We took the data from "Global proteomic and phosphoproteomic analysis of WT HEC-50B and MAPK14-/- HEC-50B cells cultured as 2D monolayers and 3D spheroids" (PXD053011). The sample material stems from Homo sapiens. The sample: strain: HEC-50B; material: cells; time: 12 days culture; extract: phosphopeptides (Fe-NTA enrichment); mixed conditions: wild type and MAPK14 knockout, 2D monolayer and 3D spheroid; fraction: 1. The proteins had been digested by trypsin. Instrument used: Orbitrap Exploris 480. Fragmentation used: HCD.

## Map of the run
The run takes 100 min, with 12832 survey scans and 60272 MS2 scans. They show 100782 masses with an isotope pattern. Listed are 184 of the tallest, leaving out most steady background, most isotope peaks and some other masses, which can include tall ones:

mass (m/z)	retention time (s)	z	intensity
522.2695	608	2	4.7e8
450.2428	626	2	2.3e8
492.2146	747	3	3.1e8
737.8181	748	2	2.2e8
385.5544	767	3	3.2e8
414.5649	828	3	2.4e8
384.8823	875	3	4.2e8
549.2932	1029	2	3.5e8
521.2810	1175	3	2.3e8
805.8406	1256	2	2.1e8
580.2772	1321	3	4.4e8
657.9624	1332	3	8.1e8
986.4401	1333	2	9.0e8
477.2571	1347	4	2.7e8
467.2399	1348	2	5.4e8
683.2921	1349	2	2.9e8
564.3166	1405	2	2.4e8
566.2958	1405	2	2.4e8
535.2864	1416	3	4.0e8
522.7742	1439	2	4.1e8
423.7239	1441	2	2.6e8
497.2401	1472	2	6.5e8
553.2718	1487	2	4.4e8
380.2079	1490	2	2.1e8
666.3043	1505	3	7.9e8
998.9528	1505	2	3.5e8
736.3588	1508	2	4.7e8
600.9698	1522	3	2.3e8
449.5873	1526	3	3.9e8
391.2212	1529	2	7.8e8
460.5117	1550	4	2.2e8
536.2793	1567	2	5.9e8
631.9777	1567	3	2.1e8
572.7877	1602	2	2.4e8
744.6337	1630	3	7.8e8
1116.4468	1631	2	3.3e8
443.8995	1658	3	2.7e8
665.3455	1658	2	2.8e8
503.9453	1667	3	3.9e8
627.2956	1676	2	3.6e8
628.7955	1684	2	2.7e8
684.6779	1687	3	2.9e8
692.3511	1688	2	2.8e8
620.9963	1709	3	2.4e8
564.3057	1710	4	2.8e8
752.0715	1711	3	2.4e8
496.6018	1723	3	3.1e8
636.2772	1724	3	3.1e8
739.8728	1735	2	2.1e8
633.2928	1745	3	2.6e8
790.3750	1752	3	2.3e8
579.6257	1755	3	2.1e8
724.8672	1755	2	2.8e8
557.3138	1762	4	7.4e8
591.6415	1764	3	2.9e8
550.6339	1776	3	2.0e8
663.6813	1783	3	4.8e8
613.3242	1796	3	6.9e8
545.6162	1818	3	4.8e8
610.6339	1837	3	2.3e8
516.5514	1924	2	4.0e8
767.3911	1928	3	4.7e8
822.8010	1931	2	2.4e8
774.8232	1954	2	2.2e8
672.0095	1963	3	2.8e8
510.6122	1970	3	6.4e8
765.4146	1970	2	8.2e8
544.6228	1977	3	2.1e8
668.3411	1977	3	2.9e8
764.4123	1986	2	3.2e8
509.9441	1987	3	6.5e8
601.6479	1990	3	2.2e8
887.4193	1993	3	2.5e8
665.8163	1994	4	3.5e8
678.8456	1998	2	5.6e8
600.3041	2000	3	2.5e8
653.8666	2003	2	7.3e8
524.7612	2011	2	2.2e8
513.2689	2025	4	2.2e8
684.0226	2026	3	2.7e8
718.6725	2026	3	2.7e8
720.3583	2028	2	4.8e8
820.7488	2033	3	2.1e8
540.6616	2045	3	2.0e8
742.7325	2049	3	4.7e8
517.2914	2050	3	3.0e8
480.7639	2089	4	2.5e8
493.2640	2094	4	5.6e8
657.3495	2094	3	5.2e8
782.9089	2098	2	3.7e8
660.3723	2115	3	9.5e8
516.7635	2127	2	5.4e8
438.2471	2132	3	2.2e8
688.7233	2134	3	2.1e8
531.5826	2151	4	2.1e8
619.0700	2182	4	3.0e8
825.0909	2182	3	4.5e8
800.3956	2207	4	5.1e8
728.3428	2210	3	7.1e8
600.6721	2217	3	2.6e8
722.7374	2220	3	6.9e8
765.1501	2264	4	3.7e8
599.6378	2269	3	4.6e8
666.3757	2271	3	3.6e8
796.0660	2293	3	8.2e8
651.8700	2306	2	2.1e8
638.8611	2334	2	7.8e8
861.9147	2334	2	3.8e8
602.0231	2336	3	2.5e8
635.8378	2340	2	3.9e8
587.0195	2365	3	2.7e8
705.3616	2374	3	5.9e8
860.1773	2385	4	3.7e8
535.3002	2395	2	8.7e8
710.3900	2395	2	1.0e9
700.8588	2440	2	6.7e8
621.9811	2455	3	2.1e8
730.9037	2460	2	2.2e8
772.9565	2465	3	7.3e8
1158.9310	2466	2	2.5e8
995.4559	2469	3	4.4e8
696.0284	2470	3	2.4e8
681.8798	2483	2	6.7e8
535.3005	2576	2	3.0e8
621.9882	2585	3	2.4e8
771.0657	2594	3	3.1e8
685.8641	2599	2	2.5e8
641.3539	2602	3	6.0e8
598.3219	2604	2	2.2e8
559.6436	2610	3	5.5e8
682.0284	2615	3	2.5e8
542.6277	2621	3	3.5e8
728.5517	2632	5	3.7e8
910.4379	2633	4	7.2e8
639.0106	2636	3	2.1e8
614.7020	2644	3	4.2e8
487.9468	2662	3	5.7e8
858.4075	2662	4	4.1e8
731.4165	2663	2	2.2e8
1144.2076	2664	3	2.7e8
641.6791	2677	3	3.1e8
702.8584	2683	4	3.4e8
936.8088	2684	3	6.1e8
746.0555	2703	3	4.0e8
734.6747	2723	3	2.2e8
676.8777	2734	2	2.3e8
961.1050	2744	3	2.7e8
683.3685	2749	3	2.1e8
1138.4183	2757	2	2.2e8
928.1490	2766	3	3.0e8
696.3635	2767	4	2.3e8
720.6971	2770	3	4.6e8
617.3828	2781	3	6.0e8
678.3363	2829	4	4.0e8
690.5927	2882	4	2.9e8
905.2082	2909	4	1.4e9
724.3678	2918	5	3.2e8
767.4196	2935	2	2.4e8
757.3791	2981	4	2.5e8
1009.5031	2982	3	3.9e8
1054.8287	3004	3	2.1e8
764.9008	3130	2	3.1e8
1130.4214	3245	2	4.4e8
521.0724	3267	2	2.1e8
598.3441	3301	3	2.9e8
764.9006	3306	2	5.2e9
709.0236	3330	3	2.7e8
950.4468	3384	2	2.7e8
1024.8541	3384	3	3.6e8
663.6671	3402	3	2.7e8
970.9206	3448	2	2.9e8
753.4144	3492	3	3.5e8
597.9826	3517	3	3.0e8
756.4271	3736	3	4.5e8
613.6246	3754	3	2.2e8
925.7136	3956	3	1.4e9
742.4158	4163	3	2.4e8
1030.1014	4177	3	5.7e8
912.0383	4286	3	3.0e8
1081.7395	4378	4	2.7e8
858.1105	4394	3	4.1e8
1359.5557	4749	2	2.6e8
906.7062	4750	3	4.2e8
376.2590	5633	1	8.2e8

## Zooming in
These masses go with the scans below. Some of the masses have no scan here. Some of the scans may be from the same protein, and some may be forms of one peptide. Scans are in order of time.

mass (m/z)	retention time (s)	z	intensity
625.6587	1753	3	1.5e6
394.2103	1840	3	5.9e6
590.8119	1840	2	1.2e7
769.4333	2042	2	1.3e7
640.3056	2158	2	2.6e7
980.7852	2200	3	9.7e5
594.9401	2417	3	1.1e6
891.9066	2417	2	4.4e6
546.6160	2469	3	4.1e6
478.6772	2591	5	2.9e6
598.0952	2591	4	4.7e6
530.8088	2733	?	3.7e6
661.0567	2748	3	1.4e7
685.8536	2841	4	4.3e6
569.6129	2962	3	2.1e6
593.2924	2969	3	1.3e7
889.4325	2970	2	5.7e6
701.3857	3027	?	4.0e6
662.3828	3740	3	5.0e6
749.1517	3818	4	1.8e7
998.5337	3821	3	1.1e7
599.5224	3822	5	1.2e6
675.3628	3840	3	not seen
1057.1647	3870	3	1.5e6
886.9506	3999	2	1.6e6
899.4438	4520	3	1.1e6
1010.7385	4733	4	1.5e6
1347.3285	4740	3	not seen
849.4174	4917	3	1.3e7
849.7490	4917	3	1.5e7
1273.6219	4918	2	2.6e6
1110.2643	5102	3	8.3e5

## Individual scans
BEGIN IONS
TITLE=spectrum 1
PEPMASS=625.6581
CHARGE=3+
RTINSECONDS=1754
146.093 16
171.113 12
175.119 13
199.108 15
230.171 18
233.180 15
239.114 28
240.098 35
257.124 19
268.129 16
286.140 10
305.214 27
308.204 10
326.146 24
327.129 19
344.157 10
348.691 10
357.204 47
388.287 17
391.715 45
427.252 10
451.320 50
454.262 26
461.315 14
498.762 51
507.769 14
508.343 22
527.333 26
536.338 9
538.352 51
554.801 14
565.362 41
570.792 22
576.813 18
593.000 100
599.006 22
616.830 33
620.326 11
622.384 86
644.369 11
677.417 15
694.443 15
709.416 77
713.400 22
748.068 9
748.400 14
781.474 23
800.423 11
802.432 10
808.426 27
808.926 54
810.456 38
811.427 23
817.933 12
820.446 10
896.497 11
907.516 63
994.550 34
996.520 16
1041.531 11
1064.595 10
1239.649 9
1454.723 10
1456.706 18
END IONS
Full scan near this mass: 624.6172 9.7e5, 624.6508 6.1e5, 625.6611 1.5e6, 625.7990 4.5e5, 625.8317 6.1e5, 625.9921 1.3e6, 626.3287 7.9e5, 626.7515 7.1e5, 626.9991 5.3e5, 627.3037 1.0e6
Proposed peptides:
#1 (tmtpro)-RHDS(ph)VDSGVSK(tmtpro) | firm
Source protein: Vasculin-like protein 1 (GPBP1L1, Q9HC44)
Assignments:
y1	451.320
y2	538.352
y4	694.443
y5	781.474
y6	896.497
b1	461.315
b3	713.400
b3++	357.204
y4-NH3	677.417
y8-H3PO4	1064.595
b3-NH3++	348.691
b4-H3PO4++	391.715
b6-H3PO4	996.520
b6-H3PO4++	498.762
b8-H3PO4++	570.792
b9-H3PO4	1239.649
b9-H3PO4++	620.326
parent-H3PO4+++	593.000
cleaved tag	305.214

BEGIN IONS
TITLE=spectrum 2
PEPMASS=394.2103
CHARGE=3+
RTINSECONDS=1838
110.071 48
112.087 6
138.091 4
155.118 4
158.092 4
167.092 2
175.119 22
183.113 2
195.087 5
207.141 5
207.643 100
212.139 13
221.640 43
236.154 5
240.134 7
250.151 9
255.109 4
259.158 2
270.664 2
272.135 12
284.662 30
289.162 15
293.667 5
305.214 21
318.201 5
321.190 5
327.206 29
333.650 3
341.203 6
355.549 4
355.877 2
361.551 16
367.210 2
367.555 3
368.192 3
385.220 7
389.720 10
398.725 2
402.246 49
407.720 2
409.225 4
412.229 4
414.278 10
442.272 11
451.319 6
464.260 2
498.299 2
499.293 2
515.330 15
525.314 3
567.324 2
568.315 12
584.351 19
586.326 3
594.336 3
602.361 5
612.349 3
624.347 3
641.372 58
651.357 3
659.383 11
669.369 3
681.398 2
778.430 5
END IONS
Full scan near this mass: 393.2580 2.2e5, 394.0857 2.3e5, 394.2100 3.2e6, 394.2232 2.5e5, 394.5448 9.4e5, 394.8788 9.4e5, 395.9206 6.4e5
Proposed peptides:
#1 (tmtpro)-HGS(ph)ILNR | firm
Source protein: Rho guanine nucleotide exchange factor 12 (ARHGEF12, Q9NZN5)
Assignments:
y1	175.119
y2	289.162
y3	402.246
y4	515.330
b1	442.272
b1++	221.640
b2	499.293
b2++	250.151
b3++	333.650
y1-NH3	158.092
y2-NH3	272.135
y3-NH3	385.220
y4-NH3	498.299
y5-H3PO4	584.351
y6-H3PO4	641.372
y6-H3PO4++	321.190
b3-H3PO4	568.315
b3-H3PO4++	284.662
b4-H3PO4	681.398
b4-H3PO4++	341.203
a1	414.278
parent-H3PO4+++	361.551
immonium H	110.071
immonium R-NH3	112.087
cleaved tag	305.214

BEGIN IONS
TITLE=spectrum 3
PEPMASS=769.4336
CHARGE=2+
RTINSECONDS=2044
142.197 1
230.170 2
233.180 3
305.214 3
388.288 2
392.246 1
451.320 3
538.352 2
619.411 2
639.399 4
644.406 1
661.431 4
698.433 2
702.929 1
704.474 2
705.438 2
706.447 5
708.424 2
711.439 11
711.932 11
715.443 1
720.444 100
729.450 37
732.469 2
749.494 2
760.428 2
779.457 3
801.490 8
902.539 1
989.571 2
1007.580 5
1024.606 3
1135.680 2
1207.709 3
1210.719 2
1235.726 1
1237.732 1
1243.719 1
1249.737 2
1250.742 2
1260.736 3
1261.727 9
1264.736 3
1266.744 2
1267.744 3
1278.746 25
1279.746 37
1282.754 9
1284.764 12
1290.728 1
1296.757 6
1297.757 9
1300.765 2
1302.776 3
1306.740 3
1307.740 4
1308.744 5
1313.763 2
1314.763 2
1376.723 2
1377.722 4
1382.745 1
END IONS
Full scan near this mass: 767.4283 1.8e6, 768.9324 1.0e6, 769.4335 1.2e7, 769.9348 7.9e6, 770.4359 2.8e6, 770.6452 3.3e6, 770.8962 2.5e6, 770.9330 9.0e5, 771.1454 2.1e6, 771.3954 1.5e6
Proposed peptides:
#1 (tmtpro)-SLRAS(ph)TSK(tmtpro) | fair
Source protein: Small ribosomal subunit protein eS6 (RPS6, P62753), if the peptide is right
Assignments:
y1	451.320
y2	538.352
y3	639.399
b1	392.246
b3	661.431
b4	732.469
y4-H3PO4	708.424
y5-H3PO4	779.457
b3-NH3	644.406
b4-NH3	715.443
b5-H3PO4	801.490
b6-H3PO4	902.539
b7-H3PO4	989.571
a4	704.474
parent-H3PO4++	720.444
parent-H2O++	760.428
cleaved tag	305.214

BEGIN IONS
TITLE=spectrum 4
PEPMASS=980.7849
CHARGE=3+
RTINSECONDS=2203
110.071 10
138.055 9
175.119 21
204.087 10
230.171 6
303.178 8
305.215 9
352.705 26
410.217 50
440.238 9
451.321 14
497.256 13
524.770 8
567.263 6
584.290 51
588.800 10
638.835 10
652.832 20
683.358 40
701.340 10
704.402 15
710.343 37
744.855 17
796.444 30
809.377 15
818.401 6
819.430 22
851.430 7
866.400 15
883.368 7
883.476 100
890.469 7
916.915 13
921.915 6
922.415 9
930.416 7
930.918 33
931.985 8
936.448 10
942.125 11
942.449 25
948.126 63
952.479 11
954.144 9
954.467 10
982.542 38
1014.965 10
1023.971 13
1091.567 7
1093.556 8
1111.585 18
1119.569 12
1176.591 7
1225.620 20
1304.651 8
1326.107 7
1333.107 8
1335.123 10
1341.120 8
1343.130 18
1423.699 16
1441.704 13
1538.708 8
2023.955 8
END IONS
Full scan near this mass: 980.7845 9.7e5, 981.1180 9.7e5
Proposed peptides:
#1 (tmtpro)-RQDDATGAGQDS(ph)ENEVSLVSGHQR | firm
Source protein: Ankyrin-1 (ANK1, P16157)
Assignments:
y1	175.119
y2	303.178
y3	440.238
y4	497.256
y5	584.290
y6	683.358
y7	796.444
y8	883.476
y9	982.542
y10	1111.585
y11	1225.620
b3	704.402
b3++	352.705
b4	819.430
b4++	410.217
b5	890.469
b7++	524.770
b8	1119.569
b9	1176.591
b9++	588.800
b10	1304.651
b10++	652.832
b11++	710.343
y5-NH3	567.263
y13-H3PO4	1423.699
y14-H3PO4	1538.708
y20-H3PO4	2023.955
b11-H2O++	701.340
b12-H3PO4++	744.855
b13-H3PO4++	809.377
b14-H3PO4++	866.400
b15-H3PO4++	930.918
b17-H3PO4++	1023.971
parent-H3PO4+++	948.126
immonium H	110.071
cleaved tag	305.215

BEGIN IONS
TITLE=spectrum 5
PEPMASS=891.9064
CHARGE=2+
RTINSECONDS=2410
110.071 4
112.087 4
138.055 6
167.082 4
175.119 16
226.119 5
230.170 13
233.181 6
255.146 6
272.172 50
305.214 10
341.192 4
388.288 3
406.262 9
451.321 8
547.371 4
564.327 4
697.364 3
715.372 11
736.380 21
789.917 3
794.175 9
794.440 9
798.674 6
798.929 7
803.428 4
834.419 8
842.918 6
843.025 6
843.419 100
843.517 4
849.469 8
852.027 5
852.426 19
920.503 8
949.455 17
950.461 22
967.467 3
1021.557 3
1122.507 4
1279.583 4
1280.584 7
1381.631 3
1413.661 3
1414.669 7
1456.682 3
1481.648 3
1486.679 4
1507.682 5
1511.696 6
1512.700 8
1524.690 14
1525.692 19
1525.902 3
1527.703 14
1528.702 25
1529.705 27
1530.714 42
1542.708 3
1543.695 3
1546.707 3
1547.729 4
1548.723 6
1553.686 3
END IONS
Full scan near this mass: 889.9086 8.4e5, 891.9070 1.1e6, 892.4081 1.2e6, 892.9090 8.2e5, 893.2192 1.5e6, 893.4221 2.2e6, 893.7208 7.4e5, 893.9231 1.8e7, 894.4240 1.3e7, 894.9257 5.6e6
Proposed peptides:
#1 (tmtpro)-TGTGDIATC(cam)YS(ph)PR | firm
Source protein: Rho guanine nucleotide exchange factor 12 (ARHGEF12, Q9NZN5)
Assignments:
y1	175.119
y2	272.172
b1	406.262
b3	564.327
b5	736.380
b6	849.469
b7	920.503
b8	1021.557
y2-NH3	255.146
y3-H3PO4	341.192
y8-H3PO4	949.455
y12-H3PO4	1279.583
b11-H3PO4	1413.661
parent-H3PO4++	842.918
immonium R-NH3	112.087
cleaved tag	305.214

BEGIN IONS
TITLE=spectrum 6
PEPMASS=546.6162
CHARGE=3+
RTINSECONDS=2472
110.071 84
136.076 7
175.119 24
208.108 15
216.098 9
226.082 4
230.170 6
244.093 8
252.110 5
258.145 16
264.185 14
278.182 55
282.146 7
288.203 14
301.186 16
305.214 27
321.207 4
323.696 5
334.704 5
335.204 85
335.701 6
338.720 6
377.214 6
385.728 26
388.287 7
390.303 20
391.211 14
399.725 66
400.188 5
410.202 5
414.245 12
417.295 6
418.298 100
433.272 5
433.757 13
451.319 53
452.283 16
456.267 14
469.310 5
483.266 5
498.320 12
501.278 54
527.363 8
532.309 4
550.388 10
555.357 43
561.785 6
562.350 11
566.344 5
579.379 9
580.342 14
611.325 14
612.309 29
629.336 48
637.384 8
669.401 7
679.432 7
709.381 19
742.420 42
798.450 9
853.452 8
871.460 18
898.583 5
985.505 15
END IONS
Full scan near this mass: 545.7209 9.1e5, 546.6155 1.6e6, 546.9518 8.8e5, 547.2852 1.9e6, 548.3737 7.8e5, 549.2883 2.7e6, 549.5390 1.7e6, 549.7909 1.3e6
Proposed peptides:
#1 (tmtpro)-LHNELQSGS(ph)LR | good
#2 (tmtpro)-LHNELQS(ph)GSLR | speculative
Too few site-determining ions to place the modification firmly.
Source protein: RRP12-like protein (RRP12, Q5JTH9)
Assignments (top candidate):
y1	175.119
y2	288.203
b1	418.298
b2	555.357
b2++	278.182
b3	669.401
b3++	335.204
b4	798.450
b4++	399.725
b5++	456.267
y4-H3PO4	414.245
y5-H3PO4	501.278
y6-H3PO4	629.336
y7-H3PO4	742.420
y8-H3PO4	871.460
y9-H3PO4	985.505
y10-H3PO4++	561.785
b4-NH3++	391.211
a1	390.303
a2	527.363
internal QS	216.098
internal NE-H2O	226.082
internal NE	244.093
internal HN	252.110
immonium H	110.071
cleaved tag	305.214

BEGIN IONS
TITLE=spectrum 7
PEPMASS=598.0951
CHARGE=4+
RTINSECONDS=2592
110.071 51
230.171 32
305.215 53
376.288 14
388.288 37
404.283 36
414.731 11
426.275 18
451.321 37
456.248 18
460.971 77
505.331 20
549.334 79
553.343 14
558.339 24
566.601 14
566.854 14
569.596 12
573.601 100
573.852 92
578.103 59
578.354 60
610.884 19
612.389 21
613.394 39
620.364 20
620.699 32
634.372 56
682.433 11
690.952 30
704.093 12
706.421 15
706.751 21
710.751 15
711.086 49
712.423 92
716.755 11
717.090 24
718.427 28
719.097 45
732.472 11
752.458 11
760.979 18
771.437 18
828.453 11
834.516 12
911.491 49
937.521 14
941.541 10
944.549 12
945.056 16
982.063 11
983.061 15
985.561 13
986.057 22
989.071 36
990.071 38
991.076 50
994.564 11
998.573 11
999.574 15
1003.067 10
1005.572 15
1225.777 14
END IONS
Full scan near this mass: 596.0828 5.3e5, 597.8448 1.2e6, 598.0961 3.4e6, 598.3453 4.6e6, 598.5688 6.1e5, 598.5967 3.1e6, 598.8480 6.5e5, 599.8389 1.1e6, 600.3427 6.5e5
Proposed peptides:
#1 (tmtpro)-VTEHGT(ph)PK(tmtpro)PFRK(tmtpro) | firm
Source protein: Rho guanine nucleotide exchange factor 12 (ARHGEF12, Q9NZN5)
Assignments:
y1	451.321
y4++	426.275
y6++	690.952
y6+++	460.971
b1	404.283
b2	505.331
b3	634.372
b4	771.437
b5	828.453
b5++	414.731
y4-NH3	834.516
y6-NH3++	682.433
y7-H3PO4++	732.472
y8-H3PO4++	760.979
y11-H3PO4++	944.549
b6-H3PO4	911.491
b6-H3PO4++	456.248
a1	376.288
parent-H3PO4++++	573.601
immonium H	110.071
cleaved tag	305.215
parent-H3PO4++++ 13C	573.852
y11-H3PO4++ 13C	945.056

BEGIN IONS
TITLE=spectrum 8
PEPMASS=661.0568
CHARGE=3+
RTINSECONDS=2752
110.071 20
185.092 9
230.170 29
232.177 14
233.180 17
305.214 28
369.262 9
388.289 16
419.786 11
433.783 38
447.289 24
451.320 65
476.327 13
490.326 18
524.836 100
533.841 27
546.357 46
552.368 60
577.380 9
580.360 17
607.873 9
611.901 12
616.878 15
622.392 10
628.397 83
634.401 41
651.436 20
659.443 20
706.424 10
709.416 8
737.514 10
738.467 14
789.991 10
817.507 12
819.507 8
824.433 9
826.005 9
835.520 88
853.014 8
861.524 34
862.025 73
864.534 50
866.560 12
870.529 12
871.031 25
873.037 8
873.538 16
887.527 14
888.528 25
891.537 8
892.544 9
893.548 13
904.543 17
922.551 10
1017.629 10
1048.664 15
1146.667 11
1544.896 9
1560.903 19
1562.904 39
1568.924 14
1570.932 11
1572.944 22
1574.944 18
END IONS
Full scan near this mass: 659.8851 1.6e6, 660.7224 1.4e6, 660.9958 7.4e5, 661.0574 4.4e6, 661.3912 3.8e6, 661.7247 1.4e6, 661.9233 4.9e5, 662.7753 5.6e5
Proposed peptides:
#1 (tmtpro)-K(tmtpro)EIS(ph)PSVTK(tmtpro) | firm
Source protein: RING1 and YY1-binding protein (RYBP, Q8N488)
Assignments:
y1	451.320
y2	552.368
y3	651.436
y4	738.467
y5	835.520
b1	737.514
b1++	369.262
b2	866.560
b2++	433.783
b3++	490.326
y5-H2O	817.507
y6-H3PO4	904.543
y7-H3PO4	1017.629
y8-H3PO4	1146.667
b4-H3PO4	1048.664
b4-H3PO4++	524.836
b6-H3PO4++	616.878
parent-H3PO4+++	628.397
internal PS	185.092
cleaved tag	305.214

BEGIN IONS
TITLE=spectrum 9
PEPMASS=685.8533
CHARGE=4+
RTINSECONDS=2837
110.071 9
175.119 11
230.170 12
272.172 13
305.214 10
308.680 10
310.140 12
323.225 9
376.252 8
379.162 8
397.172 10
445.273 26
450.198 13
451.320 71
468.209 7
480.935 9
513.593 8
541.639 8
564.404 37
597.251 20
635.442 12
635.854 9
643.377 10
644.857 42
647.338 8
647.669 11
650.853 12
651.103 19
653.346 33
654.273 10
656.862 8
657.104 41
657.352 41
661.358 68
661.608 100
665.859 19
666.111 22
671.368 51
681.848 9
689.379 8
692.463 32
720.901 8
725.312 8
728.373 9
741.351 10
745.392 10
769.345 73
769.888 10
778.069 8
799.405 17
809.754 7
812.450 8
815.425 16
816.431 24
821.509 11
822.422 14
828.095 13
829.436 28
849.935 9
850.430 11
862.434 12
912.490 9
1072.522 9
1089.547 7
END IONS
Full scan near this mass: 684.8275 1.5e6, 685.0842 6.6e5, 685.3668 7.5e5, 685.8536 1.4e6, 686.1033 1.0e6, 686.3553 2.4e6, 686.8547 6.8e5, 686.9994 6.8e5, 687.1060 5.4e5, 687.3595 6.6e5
Proposed peptides:
#1 (tmtpro)-TERPRS(ph)AVEQLC(cam)LAESTRPR | tentative
#2 (tmtpro)-T(ph)ERPRSAVEQLC(cam)LAESTRPR | speculative
Too few site-determining ions to place the modification firmly.
Source protein: Pleckstrin homology domain-containing family A member 5 (PLEKHA5, Q9HAU0)
Assignments (top candidate):
y1	175.119
y2	272.172
y5++	308.680
y6	745.392
y7	816.431
y9	1089.547
y14++	815.425
b10++	769.888
b10+++	513.593
y6-NH3	728.373
y7-NH3	799.405
y8-NH3	912.490
y9-NH3	1072.522
y15-H3PO4++	849.935
b9-H3PO4++	656.862
b10-H3PO4++	720.901
parent-H3PO4++++	661.358
cleaved tag	305.214
parent-H3PO4++++ 13C	661.608
y15-H3PO4++ 13C	850.430

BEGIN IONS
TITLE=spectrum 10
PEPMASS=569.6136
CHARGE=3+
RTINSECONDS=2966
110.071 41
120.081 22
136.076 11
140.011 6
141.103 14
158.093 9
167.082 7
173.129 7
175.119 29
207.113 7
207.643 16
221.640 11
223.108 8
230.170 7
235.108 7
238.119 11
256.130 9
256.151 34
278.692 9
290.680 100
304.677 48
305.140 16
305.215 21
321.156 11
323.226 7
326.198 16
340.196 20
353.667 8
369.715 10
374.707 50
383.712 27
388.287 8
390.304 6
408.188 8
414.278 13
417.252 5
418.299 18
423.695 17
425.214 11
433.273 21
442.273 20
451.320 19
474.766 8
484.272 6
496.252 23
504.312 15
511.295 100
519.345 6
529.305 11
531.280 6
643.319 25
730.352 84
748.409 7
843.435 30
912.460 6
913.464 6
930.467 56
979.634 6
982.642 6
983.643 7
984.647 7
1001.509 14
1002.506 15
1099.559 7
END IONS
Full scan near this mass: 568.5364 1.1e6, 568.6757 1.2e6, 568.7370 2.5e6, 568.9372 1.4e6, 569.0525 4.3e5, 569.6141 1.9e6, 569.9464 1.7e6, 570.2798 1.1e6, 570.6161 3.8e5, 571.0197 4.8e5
Proposed peptides:
#1 (tmtpro)-HS(ph)PASLSFASYR | firm
Source protein: Protein mono-ADP-ribosyltransferase PARP4 (PARP4, Q9UKK3)
Assignments:
y1	175.119
y3	425.214
y4	496.252
y5	643.319
y6	730.352
y7	843.435
y8	930.467
y9	1001.509
b1	442.273
b1++	221.640
b2++	305.140
b3++	353.667
y1-NH3	158.093
y2-NH3	321.156
y3-NH3	408.188
y8-H2O	912.460
b2-H3PO4	511.295
b2-H3PO4++	256.151
b3-H3PO4++	304.677
b4-H3PO4++	340.196
b5-H3PO4++	383.712
b5-H2O++	423.695
a1	414.278
internal SF-CO	207.113
internal SF	235.108
internal PAS-H2O	238.119
internal PAS	256.130
immonium H	110.071
immonium F	120.081
immonium Y	136.076
cleaved tag	305.215
y8-H2O 13C	913.464
y9 13C	1002.506

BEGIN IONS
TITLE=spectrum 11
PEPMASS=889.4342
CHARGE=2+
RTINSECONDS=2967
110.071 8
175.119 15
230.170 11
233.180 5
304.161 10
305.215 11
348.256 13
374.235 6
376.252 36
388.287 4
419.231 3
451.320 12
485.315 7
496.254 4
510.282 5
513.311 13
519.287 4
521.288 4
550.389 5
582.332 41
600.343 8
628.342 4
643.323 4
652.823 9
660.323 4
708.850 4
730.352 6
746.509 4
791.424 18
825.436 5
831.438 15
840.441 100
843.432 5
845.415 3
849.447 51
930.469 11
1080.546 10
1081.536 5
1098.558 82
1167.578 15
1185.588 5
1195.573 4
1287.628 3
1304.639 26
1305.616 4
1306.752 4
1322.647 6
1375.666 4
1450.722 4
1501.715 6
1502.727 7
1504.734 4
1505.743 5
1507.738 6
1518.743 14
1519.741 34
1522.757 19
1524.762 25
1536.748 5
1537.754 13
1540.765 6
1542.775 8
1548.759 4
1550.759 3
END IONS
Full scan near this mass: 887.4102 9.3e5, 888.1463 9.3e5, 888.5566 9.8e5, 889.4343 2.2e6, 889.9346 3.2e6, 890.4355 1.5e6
Against scan 10, the neutral mass is about 71.03 Da heavier. Shared peaks include scan 10's y1, y4, y5, y6, y7 and y8. Moved by the same mass: scan 10's b1 to 513.311 (b2 here).
Proposed peptides:
#1 (tmtpro)-AHS(ph)PASLSFASYR | firm
Source protein: Protein mono-ADP-ribosyltransferase PARP4 (PARP4, Q9UKK3)
Assignments:
y1	175.119
y4	496.254
y5	643.323
y6	730.352
y7	843.432
y8	930.469
y10	1098.558
b1	376.252
b2	513.311
y10-H2O	1080.546
y10-NH3	1081.536
y11-H3PO4	1167.578
y12-H3PO4	1304.639
y12-H3PO4++	652.823
b3-H3PO4	582.332
b6-H3PO4++	419.231
b8-H3PO4++	519.287
b10-H3PO4++	628.342
a1	348.256
a2	485.315
parent-H3PO4++	840.441
immonium H	110.071
cleaved tag	305.215

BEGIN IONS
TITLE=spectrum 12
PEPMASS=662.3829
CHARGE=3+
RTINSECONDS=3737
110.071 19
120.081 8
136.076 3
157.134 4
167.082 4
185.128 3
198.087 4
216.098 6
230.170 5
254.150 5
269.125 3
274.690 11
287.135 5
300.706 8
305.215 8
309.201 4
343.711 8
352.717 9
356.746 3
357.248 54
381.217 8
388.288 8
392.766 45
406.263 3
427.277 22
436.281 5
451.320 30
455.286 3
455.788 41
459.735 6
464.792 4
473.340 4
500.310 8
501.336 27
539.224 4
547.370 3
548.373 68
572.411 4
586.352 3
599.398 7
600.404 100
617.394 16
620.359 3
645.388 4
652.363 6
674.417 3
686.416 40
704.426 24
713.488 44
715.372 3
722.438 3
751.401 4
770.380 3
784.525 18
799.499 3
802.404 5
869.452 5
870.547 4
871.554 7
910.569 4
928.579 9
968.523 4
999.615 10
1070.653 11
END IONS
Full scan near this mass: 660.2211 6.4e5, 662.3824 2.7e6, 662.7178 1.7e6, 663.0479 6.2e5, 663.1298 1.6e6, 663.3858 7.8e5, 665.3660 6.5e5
Proposed peptides:
#1 (tmtpro)-PVVLASGAALSS(ph)PK(tmtpro) | firm
Source protein: Vasculin-like protein 1 (GPBP1L1, Q9HC44)
Assignments:
y1	451.320
y2	548.373
y2++	274.690
y3	715.372
y4	802.404
b2	501.336
b3	600.404
b4	713.488
b5	784.525
b6	871.554
b7	928.579
b8	999.615
b9	1070.653
y3-H3PO4	617.394
y3-H3PO4++	309.201
y4-H3PO4	704.426
y4-H3PO4++	352.717
y6-H2O	968.523
b7-H2O	910.569
a2	473.340
a3	572.411
internal LA-CO	157.134
internal LA	185.128
internal ASG-H2O	198.087
internal ASG	216.098
internal ASGA	287.135
cleaved tag	305.215

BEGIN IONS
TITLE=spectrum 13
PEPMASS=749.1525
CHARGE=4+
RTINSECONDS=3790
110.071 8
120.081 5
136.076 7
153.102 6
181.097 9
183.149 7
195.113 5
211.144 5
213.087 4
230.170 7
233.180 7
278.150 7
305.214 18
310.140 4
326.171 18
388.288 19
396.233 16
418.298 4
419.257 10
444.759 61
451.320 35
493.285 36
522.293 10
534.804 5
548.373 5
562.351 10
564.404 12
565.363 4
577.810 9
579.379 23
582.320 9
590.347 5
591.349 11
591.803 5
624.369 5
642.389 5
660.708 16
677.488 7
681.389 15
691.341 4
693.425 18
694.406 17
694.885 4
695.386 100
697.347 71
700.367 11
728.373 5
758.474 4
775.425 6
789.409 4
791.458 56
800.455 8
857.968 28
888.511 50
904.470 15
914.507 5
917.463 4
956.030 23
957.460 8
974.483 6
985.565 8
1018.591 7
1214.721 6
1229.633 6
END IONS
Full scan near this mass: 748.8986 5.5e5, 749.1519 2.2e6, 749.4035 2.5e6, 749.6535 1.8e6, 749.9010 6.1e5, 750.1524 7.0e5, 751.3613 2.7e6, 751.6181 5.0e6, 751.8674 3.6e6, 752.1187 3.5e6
Proposed peptides:
#1 (tmtpro)-NYDPYK(tmtpro)PLDIT(ph)PPPDQK(tmtpro) | firm
Source protein: Protein mono-ADP-ribosyltransferase PARP4 (PARP4, Q9UKK3)
Assignments:
y1	451.320
y2	579.379
y3	694.406
y4	791.458
y4++	396.233
y5	888.511
y5++	444.759
y6	985.565
y6++	493.285
b1	419.257
b2	582.320
b3	697.347
b5	957.460
b6++	695.386
b8++	800.455
b9++	857.968
b10++	914.507
y2-NH3	562.351
y7-H3PO4++	534.804
y8-H3PO4++	591.349
b11-H3PO4++	956.030
internal PL-CO	183.149
internal PP	195.113
internal PL	211.144
internal DP	213.087
internal PPD	310.140
internal PLD	326.171
internal PYK(tmtpro)	693.425
internal K(tmtpro)PLD	758.474
internal PYK(tmtpro)PLD	1018.591
immonium Y	136.076
cleaved tag	305.214

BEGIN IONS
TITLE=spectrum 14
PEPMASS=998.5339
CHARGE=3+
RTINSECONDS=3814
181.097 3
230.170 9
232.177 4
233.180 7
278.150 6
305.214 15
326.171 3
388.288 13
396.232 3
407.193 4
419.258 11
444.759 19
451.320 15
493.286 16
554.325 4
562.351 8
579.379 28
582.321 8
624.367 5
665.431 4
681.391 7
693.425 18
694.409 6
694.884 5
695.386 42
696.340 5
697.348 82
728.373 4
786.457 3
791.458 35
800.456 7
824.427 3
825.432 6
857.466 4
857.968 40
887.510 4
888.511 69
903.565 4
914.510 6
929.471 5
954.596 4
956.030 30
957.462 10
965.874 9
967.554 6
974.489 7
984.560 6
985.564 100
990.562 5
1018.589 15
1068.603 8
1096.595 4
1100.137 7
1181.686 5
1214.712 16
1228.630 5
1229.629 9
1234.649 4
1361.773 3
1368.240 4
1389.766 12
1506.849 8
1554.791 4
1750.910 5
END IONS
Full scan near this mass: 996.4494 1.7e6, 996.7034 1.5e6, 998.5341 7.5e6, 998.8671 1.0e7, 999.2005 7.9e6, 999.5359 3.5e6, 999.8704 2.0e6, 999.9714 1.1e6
Same neutral mass as scan 13, at another charge and at about the same time. The peaks in common include that scan's y2, y3, y4, y4++, y5, y5++, y6 and y6++.
Proposed peptides:
#1 (tmtpro)-NYDPYK(tmtpro)PLDIT(ph)PPPDQK(tmtpro) | firm
Source protein: Protein mono-ADP-ribosyltransferase PARP4 (PARP4, Q9UKK3)
Assignments:
y1	451.320
y2	579.379
y3	694.409
y4	791.458
y4++	396.232
y5	888.511
y5++	444.759
y6	985.564
y6++	493.286
b1	419.258
b2	582.321
b3	697.348
b5	957.462
b6	1389.766
b6++	695.386
b8++	800.456
b9++	857.968
b10++	914.510
y2-NH3	562.351
y6-H2O	967.554
y7-H3PO4	1068.603
y8-H3PO4	1181.686
y11-H3PO4	1506.849
y14-H3PO4++	1100.137
b11-H3PO4++	956.030
a2	554.325
a5	929.471
a6	1361.773
parent-H3PO4+++	965.874
internal PLD	326.171
internal PPPD	407.193
internal PYK(tmtpro)	693.425
internal PYK(tmtpro)PL	903.565
internal PYK(tmtpro)PLD	1018.589
cleaved tag	305.214

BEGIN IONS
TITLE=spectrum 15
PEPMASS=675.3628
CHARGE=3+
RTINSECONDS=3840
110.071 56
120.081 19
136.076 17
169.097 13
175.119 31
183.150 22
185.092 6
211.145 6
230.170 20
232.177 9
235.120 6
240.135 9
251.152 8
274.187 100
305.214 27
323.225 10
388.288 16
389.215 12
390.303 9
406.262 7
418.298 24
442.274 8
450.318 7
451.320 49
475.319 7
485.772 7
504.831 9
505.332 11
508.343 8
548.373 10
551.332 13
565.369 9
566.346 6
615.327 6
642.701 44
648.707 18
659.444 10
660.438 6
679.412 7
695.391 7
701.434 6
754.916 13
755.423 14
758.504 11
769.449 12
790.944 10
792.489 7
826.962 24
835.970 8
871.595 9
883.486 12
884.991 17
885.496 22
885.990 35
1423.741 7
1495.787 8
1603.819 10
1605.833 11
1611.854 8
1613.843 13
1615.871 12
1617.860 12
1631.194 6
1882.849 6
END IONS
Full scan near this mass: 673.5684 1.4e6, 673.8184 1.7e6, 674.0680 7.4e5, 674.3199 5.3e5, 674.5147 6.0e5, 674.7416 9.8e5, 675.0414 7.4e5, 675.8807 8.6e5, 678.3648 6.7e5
Proposed peptides:
#1 (tmtpro)-LFNLS(ph)K(tmtpro)EDDVR | firm
Source protein: Small ribosomal subunit protein eS6 (RPS6, P62753)
Assignments:
y1	175.119
y2	274.187
y3	389.215
b1	418.298
b2	565.369
b3	679.412
b4	792.489
b8-H2O	1617.860
b8-H3PO4++	769.449
b9-H3PO4++	826.962
a1	390.303
parent-H3PO4+++	642.701
immonium F	120.081
cleaved tag	305.214

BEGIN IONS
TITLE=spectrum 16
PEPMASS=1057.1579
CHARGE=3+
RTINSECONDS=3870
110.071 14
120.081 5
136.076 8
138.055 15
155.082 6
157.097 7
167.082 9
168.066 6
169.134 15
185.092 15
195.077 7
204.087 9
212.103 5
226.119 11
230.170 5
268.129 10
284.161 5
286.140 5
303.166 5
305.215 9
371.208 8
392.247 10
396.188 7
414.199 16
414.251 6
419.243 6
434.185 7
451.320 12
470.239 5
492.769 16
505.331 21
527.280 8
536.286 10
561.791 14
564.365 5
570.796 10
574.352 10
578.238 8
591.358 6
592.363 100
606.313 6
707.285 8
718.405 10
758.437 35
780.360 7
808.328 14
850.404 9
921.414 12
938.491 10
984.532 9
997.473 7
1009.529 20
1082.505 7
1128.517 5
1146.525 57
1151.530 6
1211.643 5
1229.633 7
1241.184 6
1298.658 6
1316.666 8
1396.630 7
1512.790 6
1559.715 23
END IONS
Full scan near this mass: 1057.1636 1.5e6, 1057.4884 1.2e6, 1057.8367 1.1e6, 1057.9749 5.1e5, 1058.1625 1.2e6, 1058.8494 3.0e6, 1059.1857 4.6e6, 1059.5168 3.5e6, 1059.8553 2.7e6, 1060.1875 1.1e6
Proposed peptides:
#1 (tmtpro)-SLSPS(ph)PESSASPVPSTQPQLTEGSHFM | firm
Source protein: Pleckstrin homology domain-containing family A member 5 (PLEKHA5, Q9HAU0)
Assignments:
y3	434.185
y5	578.238
y6	707.285
y7	808.328
y8	921.414
y10	1146.525
y14	1559.715
y14++	780.360
b1	392.247
b2	505.331
b3	592.363
b7	1082.505
y10-H2O	1128.517
b3-H2O	574.352
b5-H3PO4	758.437
b7-H3PO4	984.532
b8-H2O	1151.530
b10-H3PO4	1229.633
b11-H3PO4	1316.666
b11-H2O	1396.630
b13-H3PO4	1512.790
a3	564.365
internal SP-CO	157.097
internal SP-H2O	167.082
internal SP	185.092
internal QP	226.119
internal PST-H2O	268.129
internal SPV	284.161
internal PST	286.140
internal PSTQ	414.199
immonium H	110.071
immonium F	120.081
cleaved tag	305.215

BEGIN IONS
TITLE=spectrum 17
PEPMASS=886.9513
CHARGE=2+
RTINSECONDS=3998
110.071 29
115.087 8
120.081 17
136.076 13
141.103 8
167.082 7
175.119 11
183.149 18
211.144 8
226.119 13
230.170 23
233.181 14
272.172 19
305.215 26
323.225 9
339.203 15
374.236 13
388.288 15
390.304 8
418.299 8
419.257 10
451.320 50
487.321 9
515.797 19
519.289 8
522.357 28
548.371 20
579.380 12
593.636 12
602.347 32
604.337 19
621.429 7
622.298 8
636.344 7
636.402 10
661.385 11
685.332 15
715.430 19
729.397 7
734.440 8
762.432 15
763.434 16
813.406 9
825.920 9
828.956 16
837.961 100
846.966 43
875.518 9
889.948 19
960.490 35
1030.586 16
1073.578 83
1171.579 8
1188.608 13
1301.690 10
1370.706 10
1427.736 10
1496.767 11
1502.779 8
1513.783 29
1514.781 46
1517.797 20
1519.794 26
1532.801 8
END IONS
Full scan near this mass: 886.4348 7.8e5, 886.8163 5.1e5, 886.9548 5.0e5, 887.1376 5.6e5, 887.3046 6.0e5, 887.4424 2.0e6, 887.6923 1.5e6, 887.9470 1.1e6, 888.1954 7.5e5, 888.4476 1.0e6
Proposed peptides:
#1 (tmtpro)-S(ph)IDLPIQSSLC(cam)R | firm
Source protein: Heat shock 70 kDa protein 4L (HSPA4L, O95757)
Assignments:
y1	175.119
y5	622.298
y8	960.490
y9	1073.578
y10	1188.608
y11	1301.690
b4	813.406
y10-NH3	1171.579
b2-H3PO4	487.321
b3-H3PO4	602.347
b4-H3PO4	715.430
parent-H3PO4++	837.961
internal PIQ	339.203
cleaved tag	305.215

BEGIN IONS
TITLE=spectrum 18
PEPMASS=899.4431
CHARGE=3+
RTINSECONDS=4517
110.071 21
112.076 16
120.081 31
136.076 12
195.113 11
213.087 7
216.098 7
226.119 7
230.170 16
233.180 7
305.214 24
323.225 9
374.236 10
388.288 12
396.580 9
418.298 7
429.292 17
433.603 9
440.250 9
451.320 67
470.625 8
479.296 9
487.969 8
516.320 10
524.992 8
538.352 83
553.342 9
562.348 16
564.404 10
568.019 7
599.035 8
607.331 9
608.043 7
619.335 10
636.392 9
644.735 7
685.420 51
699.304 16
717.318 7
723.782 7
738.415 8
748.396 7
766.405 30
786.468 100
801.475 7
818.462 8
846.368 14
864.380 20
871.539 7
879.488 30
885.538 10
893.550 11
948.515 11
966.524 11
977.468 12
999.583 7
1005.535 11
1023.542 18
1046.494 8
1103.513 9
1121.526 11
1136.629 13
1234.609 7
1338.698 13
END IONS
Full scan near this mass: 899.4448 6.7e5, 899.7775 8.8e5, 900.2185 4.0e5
Proposed peptides:
#1 (tmtpro)-S(ph)SGTFLSGLSDC(cam)TNVTFSK(tmtpro) | fair
#2 (tmtpro)-SS(ph)GTFLSGLSDC(cam)TNVTFSK(tmtpro) | speculative
Too few site-determining ions to place the modification firmly.
Source protein: RRP12-like protein (RRP12, Q5JTH9)
Assignments (top candidate):
y1	451.320
y2	538.352
y3	685.420
y4	786.468
y5	885.538
y6	999.583
b4	717.318
b5	864.380
b6	977.468
b8	1121.526
b9	1234.609
b4-H3PO4	619.335
b4-H2O	699.304
b5-H3PO4	766.405
b5-H2O	846.368
b6-H3PO4	879.488
b7-H3PO4	966.524
b7-H2O	1046.494
b8-H3PO4	1023.542
b8-H2O	1103.513
b9-H3PO4	1136.629
b11-H3PO4	1338.698
internal TN	216.098
immonium F	120.081
cleaved tag	305.214

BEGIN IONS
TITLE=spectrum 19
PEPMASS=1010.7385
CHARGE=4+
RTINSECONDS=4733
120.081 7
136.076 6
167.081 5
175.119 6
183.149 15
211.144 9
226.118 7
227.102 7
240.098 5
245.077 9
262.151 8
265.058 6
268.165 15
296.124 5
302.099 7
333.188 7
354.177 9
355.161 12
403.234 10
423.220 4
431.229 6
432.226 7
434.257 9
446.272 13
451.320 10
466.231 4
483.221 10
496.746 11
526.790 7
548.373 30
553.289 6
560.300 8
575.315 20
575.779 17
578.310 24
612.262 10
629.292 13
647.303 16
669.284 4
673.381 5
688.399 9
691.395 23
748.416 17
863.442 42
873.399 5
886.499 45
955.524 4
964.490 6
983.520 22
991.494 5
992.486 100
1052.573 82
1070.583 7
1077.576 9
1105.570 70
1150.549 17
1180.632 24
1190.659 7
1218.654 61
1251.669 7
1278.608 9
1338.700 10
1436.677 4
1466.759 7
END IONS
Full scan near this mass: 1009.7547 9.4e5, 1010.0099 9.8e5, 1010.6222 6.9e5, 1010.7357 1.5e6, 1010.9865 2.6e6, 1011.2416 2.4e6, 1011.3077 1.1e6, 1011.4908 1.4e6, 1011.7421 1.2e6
Proposed peptides:
#1 (tmtpro)-EGSLGDELLPLGYSEPEQQEGASAGAPS(ph)PTLELASR | firm
Source protein: BTB/POZ domain-containing protein KCTD12 (KCTD12, Q96CX2)
Assignments:
y1	175.119
y2	262.151
y3	333.188
y4	446.272
y5	575.315
y6	688.399
y8	886.499
y10	1150.549
y10++	575.779
y12	1278.608
y14	1436.677
b1	434.257
b3	578.310
b4	691.395
b5	748.416
b6	863.442
b7	992.486
b8	1105.570
b9	1218.654
y9-H3PO4	955.524
y10-H3PO4	1052.573
y10-H3PO4++	526.790
y12-H3PO4	1180.632
y13-H3PO4	1251.669
y14-H3PO4	1338.700
y16-H3PO4	1466.759
b3-H2O	560.300
b4-H2O	673.381
a7	964.490
a8	1077.576
a9	1190.659
internal LP-CO	183.149
internal LP	211.144
internal GAP	226.118
internal EP	227.102
internal DE	245.077
internal PS(ph)	265.058
internal PLG	268.165
internal GDE	302.099
internal PEQ	355.161
internal PLGY	431.229
internal PEQQ	483.221
internal PEQQE	612.262
internal PLGYSE	647.303
internal PEQQEG	669.284
immonium Y	136.076

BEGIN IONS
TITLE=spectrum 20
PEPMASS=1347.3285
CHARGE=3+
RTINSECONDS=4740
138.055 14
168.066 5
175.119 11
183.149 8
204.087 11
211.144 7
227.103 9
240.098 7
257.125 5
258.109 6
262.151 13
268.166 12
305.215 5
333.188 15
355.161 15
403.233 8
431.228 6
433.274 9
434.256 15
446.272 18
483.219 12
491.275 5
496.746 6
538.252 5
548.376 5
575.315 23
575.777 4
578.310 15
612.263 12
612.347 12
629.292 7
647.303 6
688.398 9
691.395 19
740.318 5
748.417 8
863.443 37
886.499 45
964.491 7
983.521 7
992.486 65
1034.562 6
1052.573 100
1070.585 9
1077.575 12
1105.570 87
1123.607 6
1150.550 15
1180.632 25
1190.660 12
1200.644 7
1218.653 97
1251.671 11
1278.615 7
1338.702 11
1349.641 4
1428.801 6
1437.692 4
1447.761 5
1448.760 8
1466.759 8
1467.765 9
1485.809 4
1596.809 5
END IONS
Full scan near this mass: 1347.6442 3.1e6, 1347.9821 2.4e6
Same neutral mass as scan 19, at another charge and at about the same time. Shared peaks include scan 19's y3, y4, y5, y6, y8, y10, y10++ and y12.
Proposed peptides:
#1 (tmtpro)-EGSLGDELLPLGYSEPEQQEGASAGAPS(ph)PTLELASR | good
Source protein: BTB/POZ domain-containing protein KCTD12 (KCTD12, Q96CX2)
Assignments:
y1	175.119
y2	262.151
y3	333.188
y4	446.272
y5	575.315
y6	688.398
y8	886.499
y10	1150.550
y10++	575.777
y12	1278.615
y13	1349.641
b1	434.256
b2	491.275
b3	578.310
b4	691.395
b5	748.417
b6	863.443
b7	992.486
b8	1105.570
b9	1218.653
b11	1428.801
b12	1485.809
y10-H3PO4	1052.573
y11-H3PO4	1123.607
y12-H3PO4	1180.632
y13-H3PO4	1251.671
y14-H3PO4	1338.702
y16-H3PO4	1466.759
b9-H2O	1200.644
a7	964.491
a8	1077.575
a9	1190.660
internal LP-CO	183.149
internal LP	211.144
internal EP	227.103
internal EQ-H2O	240.098
internal QQ	257.125
internal EQ	258.109
internal PLG	268.166
internal PEQ	355.161
internal PLGY	431.228
internal PEQQ	483.219
internal PEQQE	612.263
internal PLGYSE	647.303
cleaved tag	305.215
y16-H3PO4 13C	1467.765

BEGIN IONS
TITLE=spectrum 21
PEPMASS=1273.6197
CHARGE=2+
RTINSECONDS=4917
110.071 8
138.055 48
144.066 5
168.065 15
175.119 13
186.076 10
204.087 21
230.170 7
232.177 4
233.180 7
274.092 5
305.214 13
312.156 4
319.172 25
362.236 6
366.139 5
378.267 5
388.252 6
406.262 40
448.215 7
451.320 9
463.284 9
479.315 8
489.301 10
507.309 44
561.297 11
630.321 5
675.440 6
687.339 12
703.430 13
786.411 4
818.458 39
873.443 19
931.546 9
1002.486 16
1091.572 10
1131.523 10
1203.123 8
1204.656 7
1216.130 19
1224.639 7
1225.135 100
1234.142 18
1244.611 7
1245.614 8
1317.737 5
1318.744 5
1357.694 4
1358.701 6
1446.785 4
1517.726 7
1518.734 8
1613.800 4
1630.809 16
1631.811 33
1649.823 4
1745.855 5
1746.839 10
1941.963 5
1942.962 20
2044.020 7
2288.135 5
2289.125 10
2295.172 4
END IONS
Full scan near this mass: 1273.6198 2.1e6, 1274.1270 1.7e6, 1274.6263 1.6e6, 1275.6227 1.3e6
Proposed peptides:
#1 (tmtpro)-TTPVDLC(cam)LLEESVGS(ph)LEGSR | firm
Source protein: Protein mono-ADP-ribosyltransferase PARP4 (PARP4, Q9UKK3)
Assignments:
y1	175.119
y3	319.172
y4	448.215
y5	561.297
b1	406.262
b2	507.309
b4	703.430
b5	818.458
b6	931.546
b7	1091.572
b8	1204.656
b9	1317.737
b10	1446.785
y6-H3PO4	630.321
y7-H3PO4	687.339
y8-H3PO4	786.411
y9-H3PO4	873.443
y10-H3PO4	1002.486
y11-H3PO4	1131.523
y12-H3PO4	1244.611
y13-H3PO4	1357.694
y14-H3PO4	1517.726
y15-H3PO4	1630.809
y18-H3PO4	1941.963
b2-H2O	489.301
a1	378.267
a2	479.315
a4	675.440
parent-H3PO4++	1224.639
internal PVD	312.156
cleaved tag	305.214
y12-H3PO4 13C	1245.614
b9 13C	1318.744
y13-H3PO4 13C	1358.701
y14-H3PO4 13C	1518.734

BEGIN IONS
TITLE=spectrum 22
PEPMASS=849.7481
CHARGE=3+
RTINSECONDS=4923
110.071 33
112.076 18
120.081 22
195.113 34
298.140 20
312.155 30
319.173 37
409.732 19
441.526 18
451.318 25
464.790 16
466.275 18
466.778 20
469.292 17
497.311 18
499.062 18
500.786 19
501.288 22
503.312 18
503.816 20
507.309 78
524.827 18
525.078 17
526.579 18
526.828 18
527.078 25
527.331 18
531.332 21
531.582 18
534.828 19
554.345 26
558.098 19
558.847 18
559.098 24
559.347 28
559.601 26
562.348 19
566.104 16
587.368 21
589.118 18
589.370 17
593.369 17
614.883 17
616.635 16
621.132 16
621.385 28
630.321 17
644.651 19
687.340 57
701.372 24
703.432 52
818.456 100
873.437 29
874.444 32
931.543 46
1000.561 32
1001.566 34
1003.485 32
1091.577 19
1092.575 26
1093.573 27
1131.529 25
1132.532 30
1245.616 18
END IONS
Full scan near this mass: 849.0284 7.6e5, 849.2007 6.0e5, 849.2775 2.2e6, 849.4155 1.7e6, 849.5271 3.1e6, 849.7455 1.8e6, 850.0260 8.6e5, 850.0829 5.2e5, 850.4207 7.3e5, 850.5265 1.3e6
Proposed peptides:
#1 (tmtpro)-TTPVDLC(cam)LLEESVGS(ph)LEGSR at M+1 | good
Source protein: Protein mono-ADP-ribosyltransferase PARP4 (PARP4, Q9UKK3)
Assignments:
y3	319.173
b2	507.309
b4	703.432
b5	818.456
b6	931.543
b7	1091.577
y6-H3PO4	630.321
y7-H3PO4	687.340
y9-H3PO4	873.437
y11-H3PO4	1131.529
internal PVD	312.155
y9-H3PO4 13C	874.444
b7 13C	1092.575
b7 13C2	1093.573
y11-H3PO4 13C	1132.532

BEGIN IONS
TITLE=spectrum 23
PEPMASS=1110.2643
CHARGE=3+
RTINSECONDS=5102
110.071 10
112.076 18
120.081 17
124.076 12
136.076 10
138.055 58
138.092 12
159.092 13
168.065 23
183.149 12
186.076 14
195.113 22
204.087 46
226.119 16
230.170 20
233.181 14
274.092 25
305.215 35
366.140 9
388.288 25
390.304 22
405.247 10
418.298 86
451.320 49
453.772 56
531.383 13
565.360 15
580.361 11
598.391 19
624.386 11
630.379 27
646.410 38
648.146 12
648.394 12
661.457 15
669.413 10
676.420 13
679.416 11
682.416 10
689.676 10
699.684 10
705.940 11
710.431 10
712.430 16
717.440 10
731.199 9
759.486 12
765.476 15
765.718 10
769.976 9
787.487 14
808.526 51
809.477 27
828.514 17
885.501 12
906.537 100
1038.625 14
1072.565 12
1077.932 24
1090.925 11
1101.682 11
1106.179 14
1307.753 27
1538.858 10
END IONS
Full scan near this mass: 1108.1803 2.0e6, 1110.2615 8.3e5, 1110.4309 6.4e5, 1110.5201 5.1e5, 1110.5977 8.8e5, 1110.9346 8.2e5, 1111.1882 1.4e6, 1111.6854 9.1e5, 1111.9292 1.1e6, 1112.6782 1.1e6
Proposed peptides:
#1 (tmtpro)-LLDLS(ph)WTESC(cam)K(tmtpro)PTATEPLFK(tmtpro) | good
#2 (tmtpro)-LLDLSWT(ph)ESC(cam)K(tmtpro)PTATEPLFK(tmtpro) | speculative
Too few site-determining ions to place the modification firmly.
Source protein: Protein mono-ADP-ribosyltransferase PARP4 (PARP4, Q9UKK3)
Assignments (top candidate):
y1	451.320
y2	598.391
y4	808.526
y6	1038.625
y9	1307.753
b1	418.298
b2	531.383
b3	646.410
b5-H3PO4	828.514
a1	390.304
immonium F	120.081
immonium W	159.092
cleaved tag	305.215

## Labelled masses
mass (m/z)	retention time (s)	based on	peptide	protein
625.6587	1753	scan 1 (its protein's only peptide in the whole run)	(tmtpro)-RHDS(ph)VDSGVSK(tmtpro)	GPBP1L1 (rests on one peptide)
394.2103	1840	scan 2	(tmtpro)-HGS(ph)ILNR	ARHGEF12
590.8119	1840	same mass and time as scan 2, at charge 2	(tmtpro)-HGS(ph)ILNR	ARHGEF12
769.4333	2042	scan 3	(tmtpro)-SLRAS(ph)TSK(tmtpro) (uncertain)	RPS6, if the peptide is right
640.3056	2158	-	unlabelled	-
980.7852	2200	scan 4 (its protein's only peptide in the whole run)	(tmtpro)-RQDDATGAGQDS(ph)ENEVSLVSGHQR	ANK1 (rests on one peptide)
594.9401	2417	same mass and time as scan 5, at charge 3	(tmtpro)-TGTGDIATC(cam)YS(ph)PR	ARHGEF12
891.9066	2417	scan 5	(tmtpro)-TGTGDIATC(cam)YS(ph)PR	ARHGEF12
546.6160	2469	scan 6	(tmtpro)-LHNELQSGS(ph)LR (site uncertain)	RRP12
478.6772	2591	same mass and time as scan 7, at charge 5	(tmtpro)-VTEHGT(ph)PK(tmtpro)PFRK(tmtpro)	ARHGEF12
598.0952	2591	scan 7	(tmtpro)-VTEHGT(ph)PK(tmtpro)PFRK(tmtpro)	ARHGEF12
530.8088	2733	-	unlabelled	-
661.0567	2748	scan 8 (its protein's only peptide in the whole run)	(tmtpro)-K(tmtpro)EIS(ph)PSVTK(tmtpro)	RYBP (rests on one peptide)
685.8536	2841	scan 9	(tmtpro)-TERPRS(ph)AVEQLC(cam)LAESTRPR (site uncertain)	PLEKHA5
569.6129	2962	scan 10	(tmtpro)-HS(ph)PASLSFASYR	PARP4
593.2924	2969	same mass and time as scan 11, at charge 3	(tmtpro)-AHS(ph)PASLSFASYR	PARP4
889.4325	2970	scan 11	(tmtpro)-AHS(ph)PASLSFASYR	PARP4
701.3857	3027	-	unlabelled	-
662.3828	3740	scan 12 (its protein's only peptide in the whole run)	(tmtpro)-PVVLASGAALSS(ph)PK(tmtpro)	GPBP1L1 (rests on one peptide)
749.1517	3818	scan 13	(tmtpro)-NYDPYK(tmtpro)PLDIT(ph)PPPDQK(tmtpro)	PARP4
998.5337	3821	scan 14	(tmtpro)-NYDPYK(tmtpro)PLDIT(ph)PPPDQK(tmtpro)	PARP4
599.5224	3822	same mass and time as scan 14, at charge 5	(tmtpro)-NYDPYK(tmtpro)PLDIT(ph)PPPDQK(tmtpro)	PARP4
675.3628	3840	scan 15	(tmtpro)-LFNLS(ph)K(tmtpro)EDDVR	RPS6
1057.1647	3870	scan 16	(tmtpro)-SLSPS(ph)PESSASPVPSTQPQLTEGSHFM	PLEKHA5
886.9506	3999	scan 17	(tmtpro)-S(ph)IDLPIQSSLC(cam)R	HSPA4L
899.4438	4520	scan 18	(tmtpro)-S(ph)SGTFLSGLSDC(cam)TNVTFSK(tmtpro) (site uncertain)	RRP12
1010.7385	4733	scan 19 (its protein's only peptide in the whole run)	(tmtpro)-EGSLGDELLPLGYSEPEQQEGASAGAPS(ph)PTLELASR	KCTD12 (rests on one peptide)
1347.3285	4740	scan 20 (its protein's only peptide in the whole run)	(tmtpro)-EGSLGDELLPLGYSEPEQQEGASAGAPS(ph)PTLELASR	KCTD12 (rests on one peptide)
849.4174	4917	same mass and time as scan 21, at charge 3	(tmtpro)-TTPVDLC(cam)LLEESVGS(ph)LEGSR	PARP4
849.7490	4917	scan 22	(tmtpro)-TTPVDLC(cam)LLEESVGS(ph)LEGSR at M+1	PARP4
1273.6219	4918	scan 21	(tmtpro)-TTPVDLC(cam)LLEESVGS(ph)LEGSR	PARP4
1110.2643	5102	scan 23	(tmtpro)-LLDLS(ph)WTESC(cam)K(tmtpro)PTATEPLFK(tmtpro) (site uncertain)	PARP4

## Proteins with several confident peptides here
- Scans 1 and 12: 2 peptides of Vasculin-like protein 1 (GPBP1L1, Q9HC44). These scans cover residues 73-83 and 281-294 of its 474 residues.
- Scans 2, 5 and 7: 3 peptides of Rho guanine nucleotide exchange factor 12 (ARHGEF12, Q9NZN5). These scans cover residues 20-26, 731-742 and 1317-1329 of its 1544 residues.
- Scans 6 and 18: 2 peptides of RRP12-like protein (RRP12, Q5JTH9). These scans cover residues 58-68 and 91-109 of its 1297 residues.
- Scans 9 and 16: 2 peptides of Pleckstrin homology domain-containing family A member 5 (PLEKHA5, Q9HAU0). These scans cover residues 880-899 and 1088-1114 of its 1116 residues.
- Scans 10, 11, 13, 14, 21, 22 and 23: 5 peptides of Protein mono-ADP-ribosyltransferase PARP4 (PARP4, Q9UKK3). These scans cover residues 91-107, 1284-1303, 1333-1345 and 1493-1512 of its 1724 residues.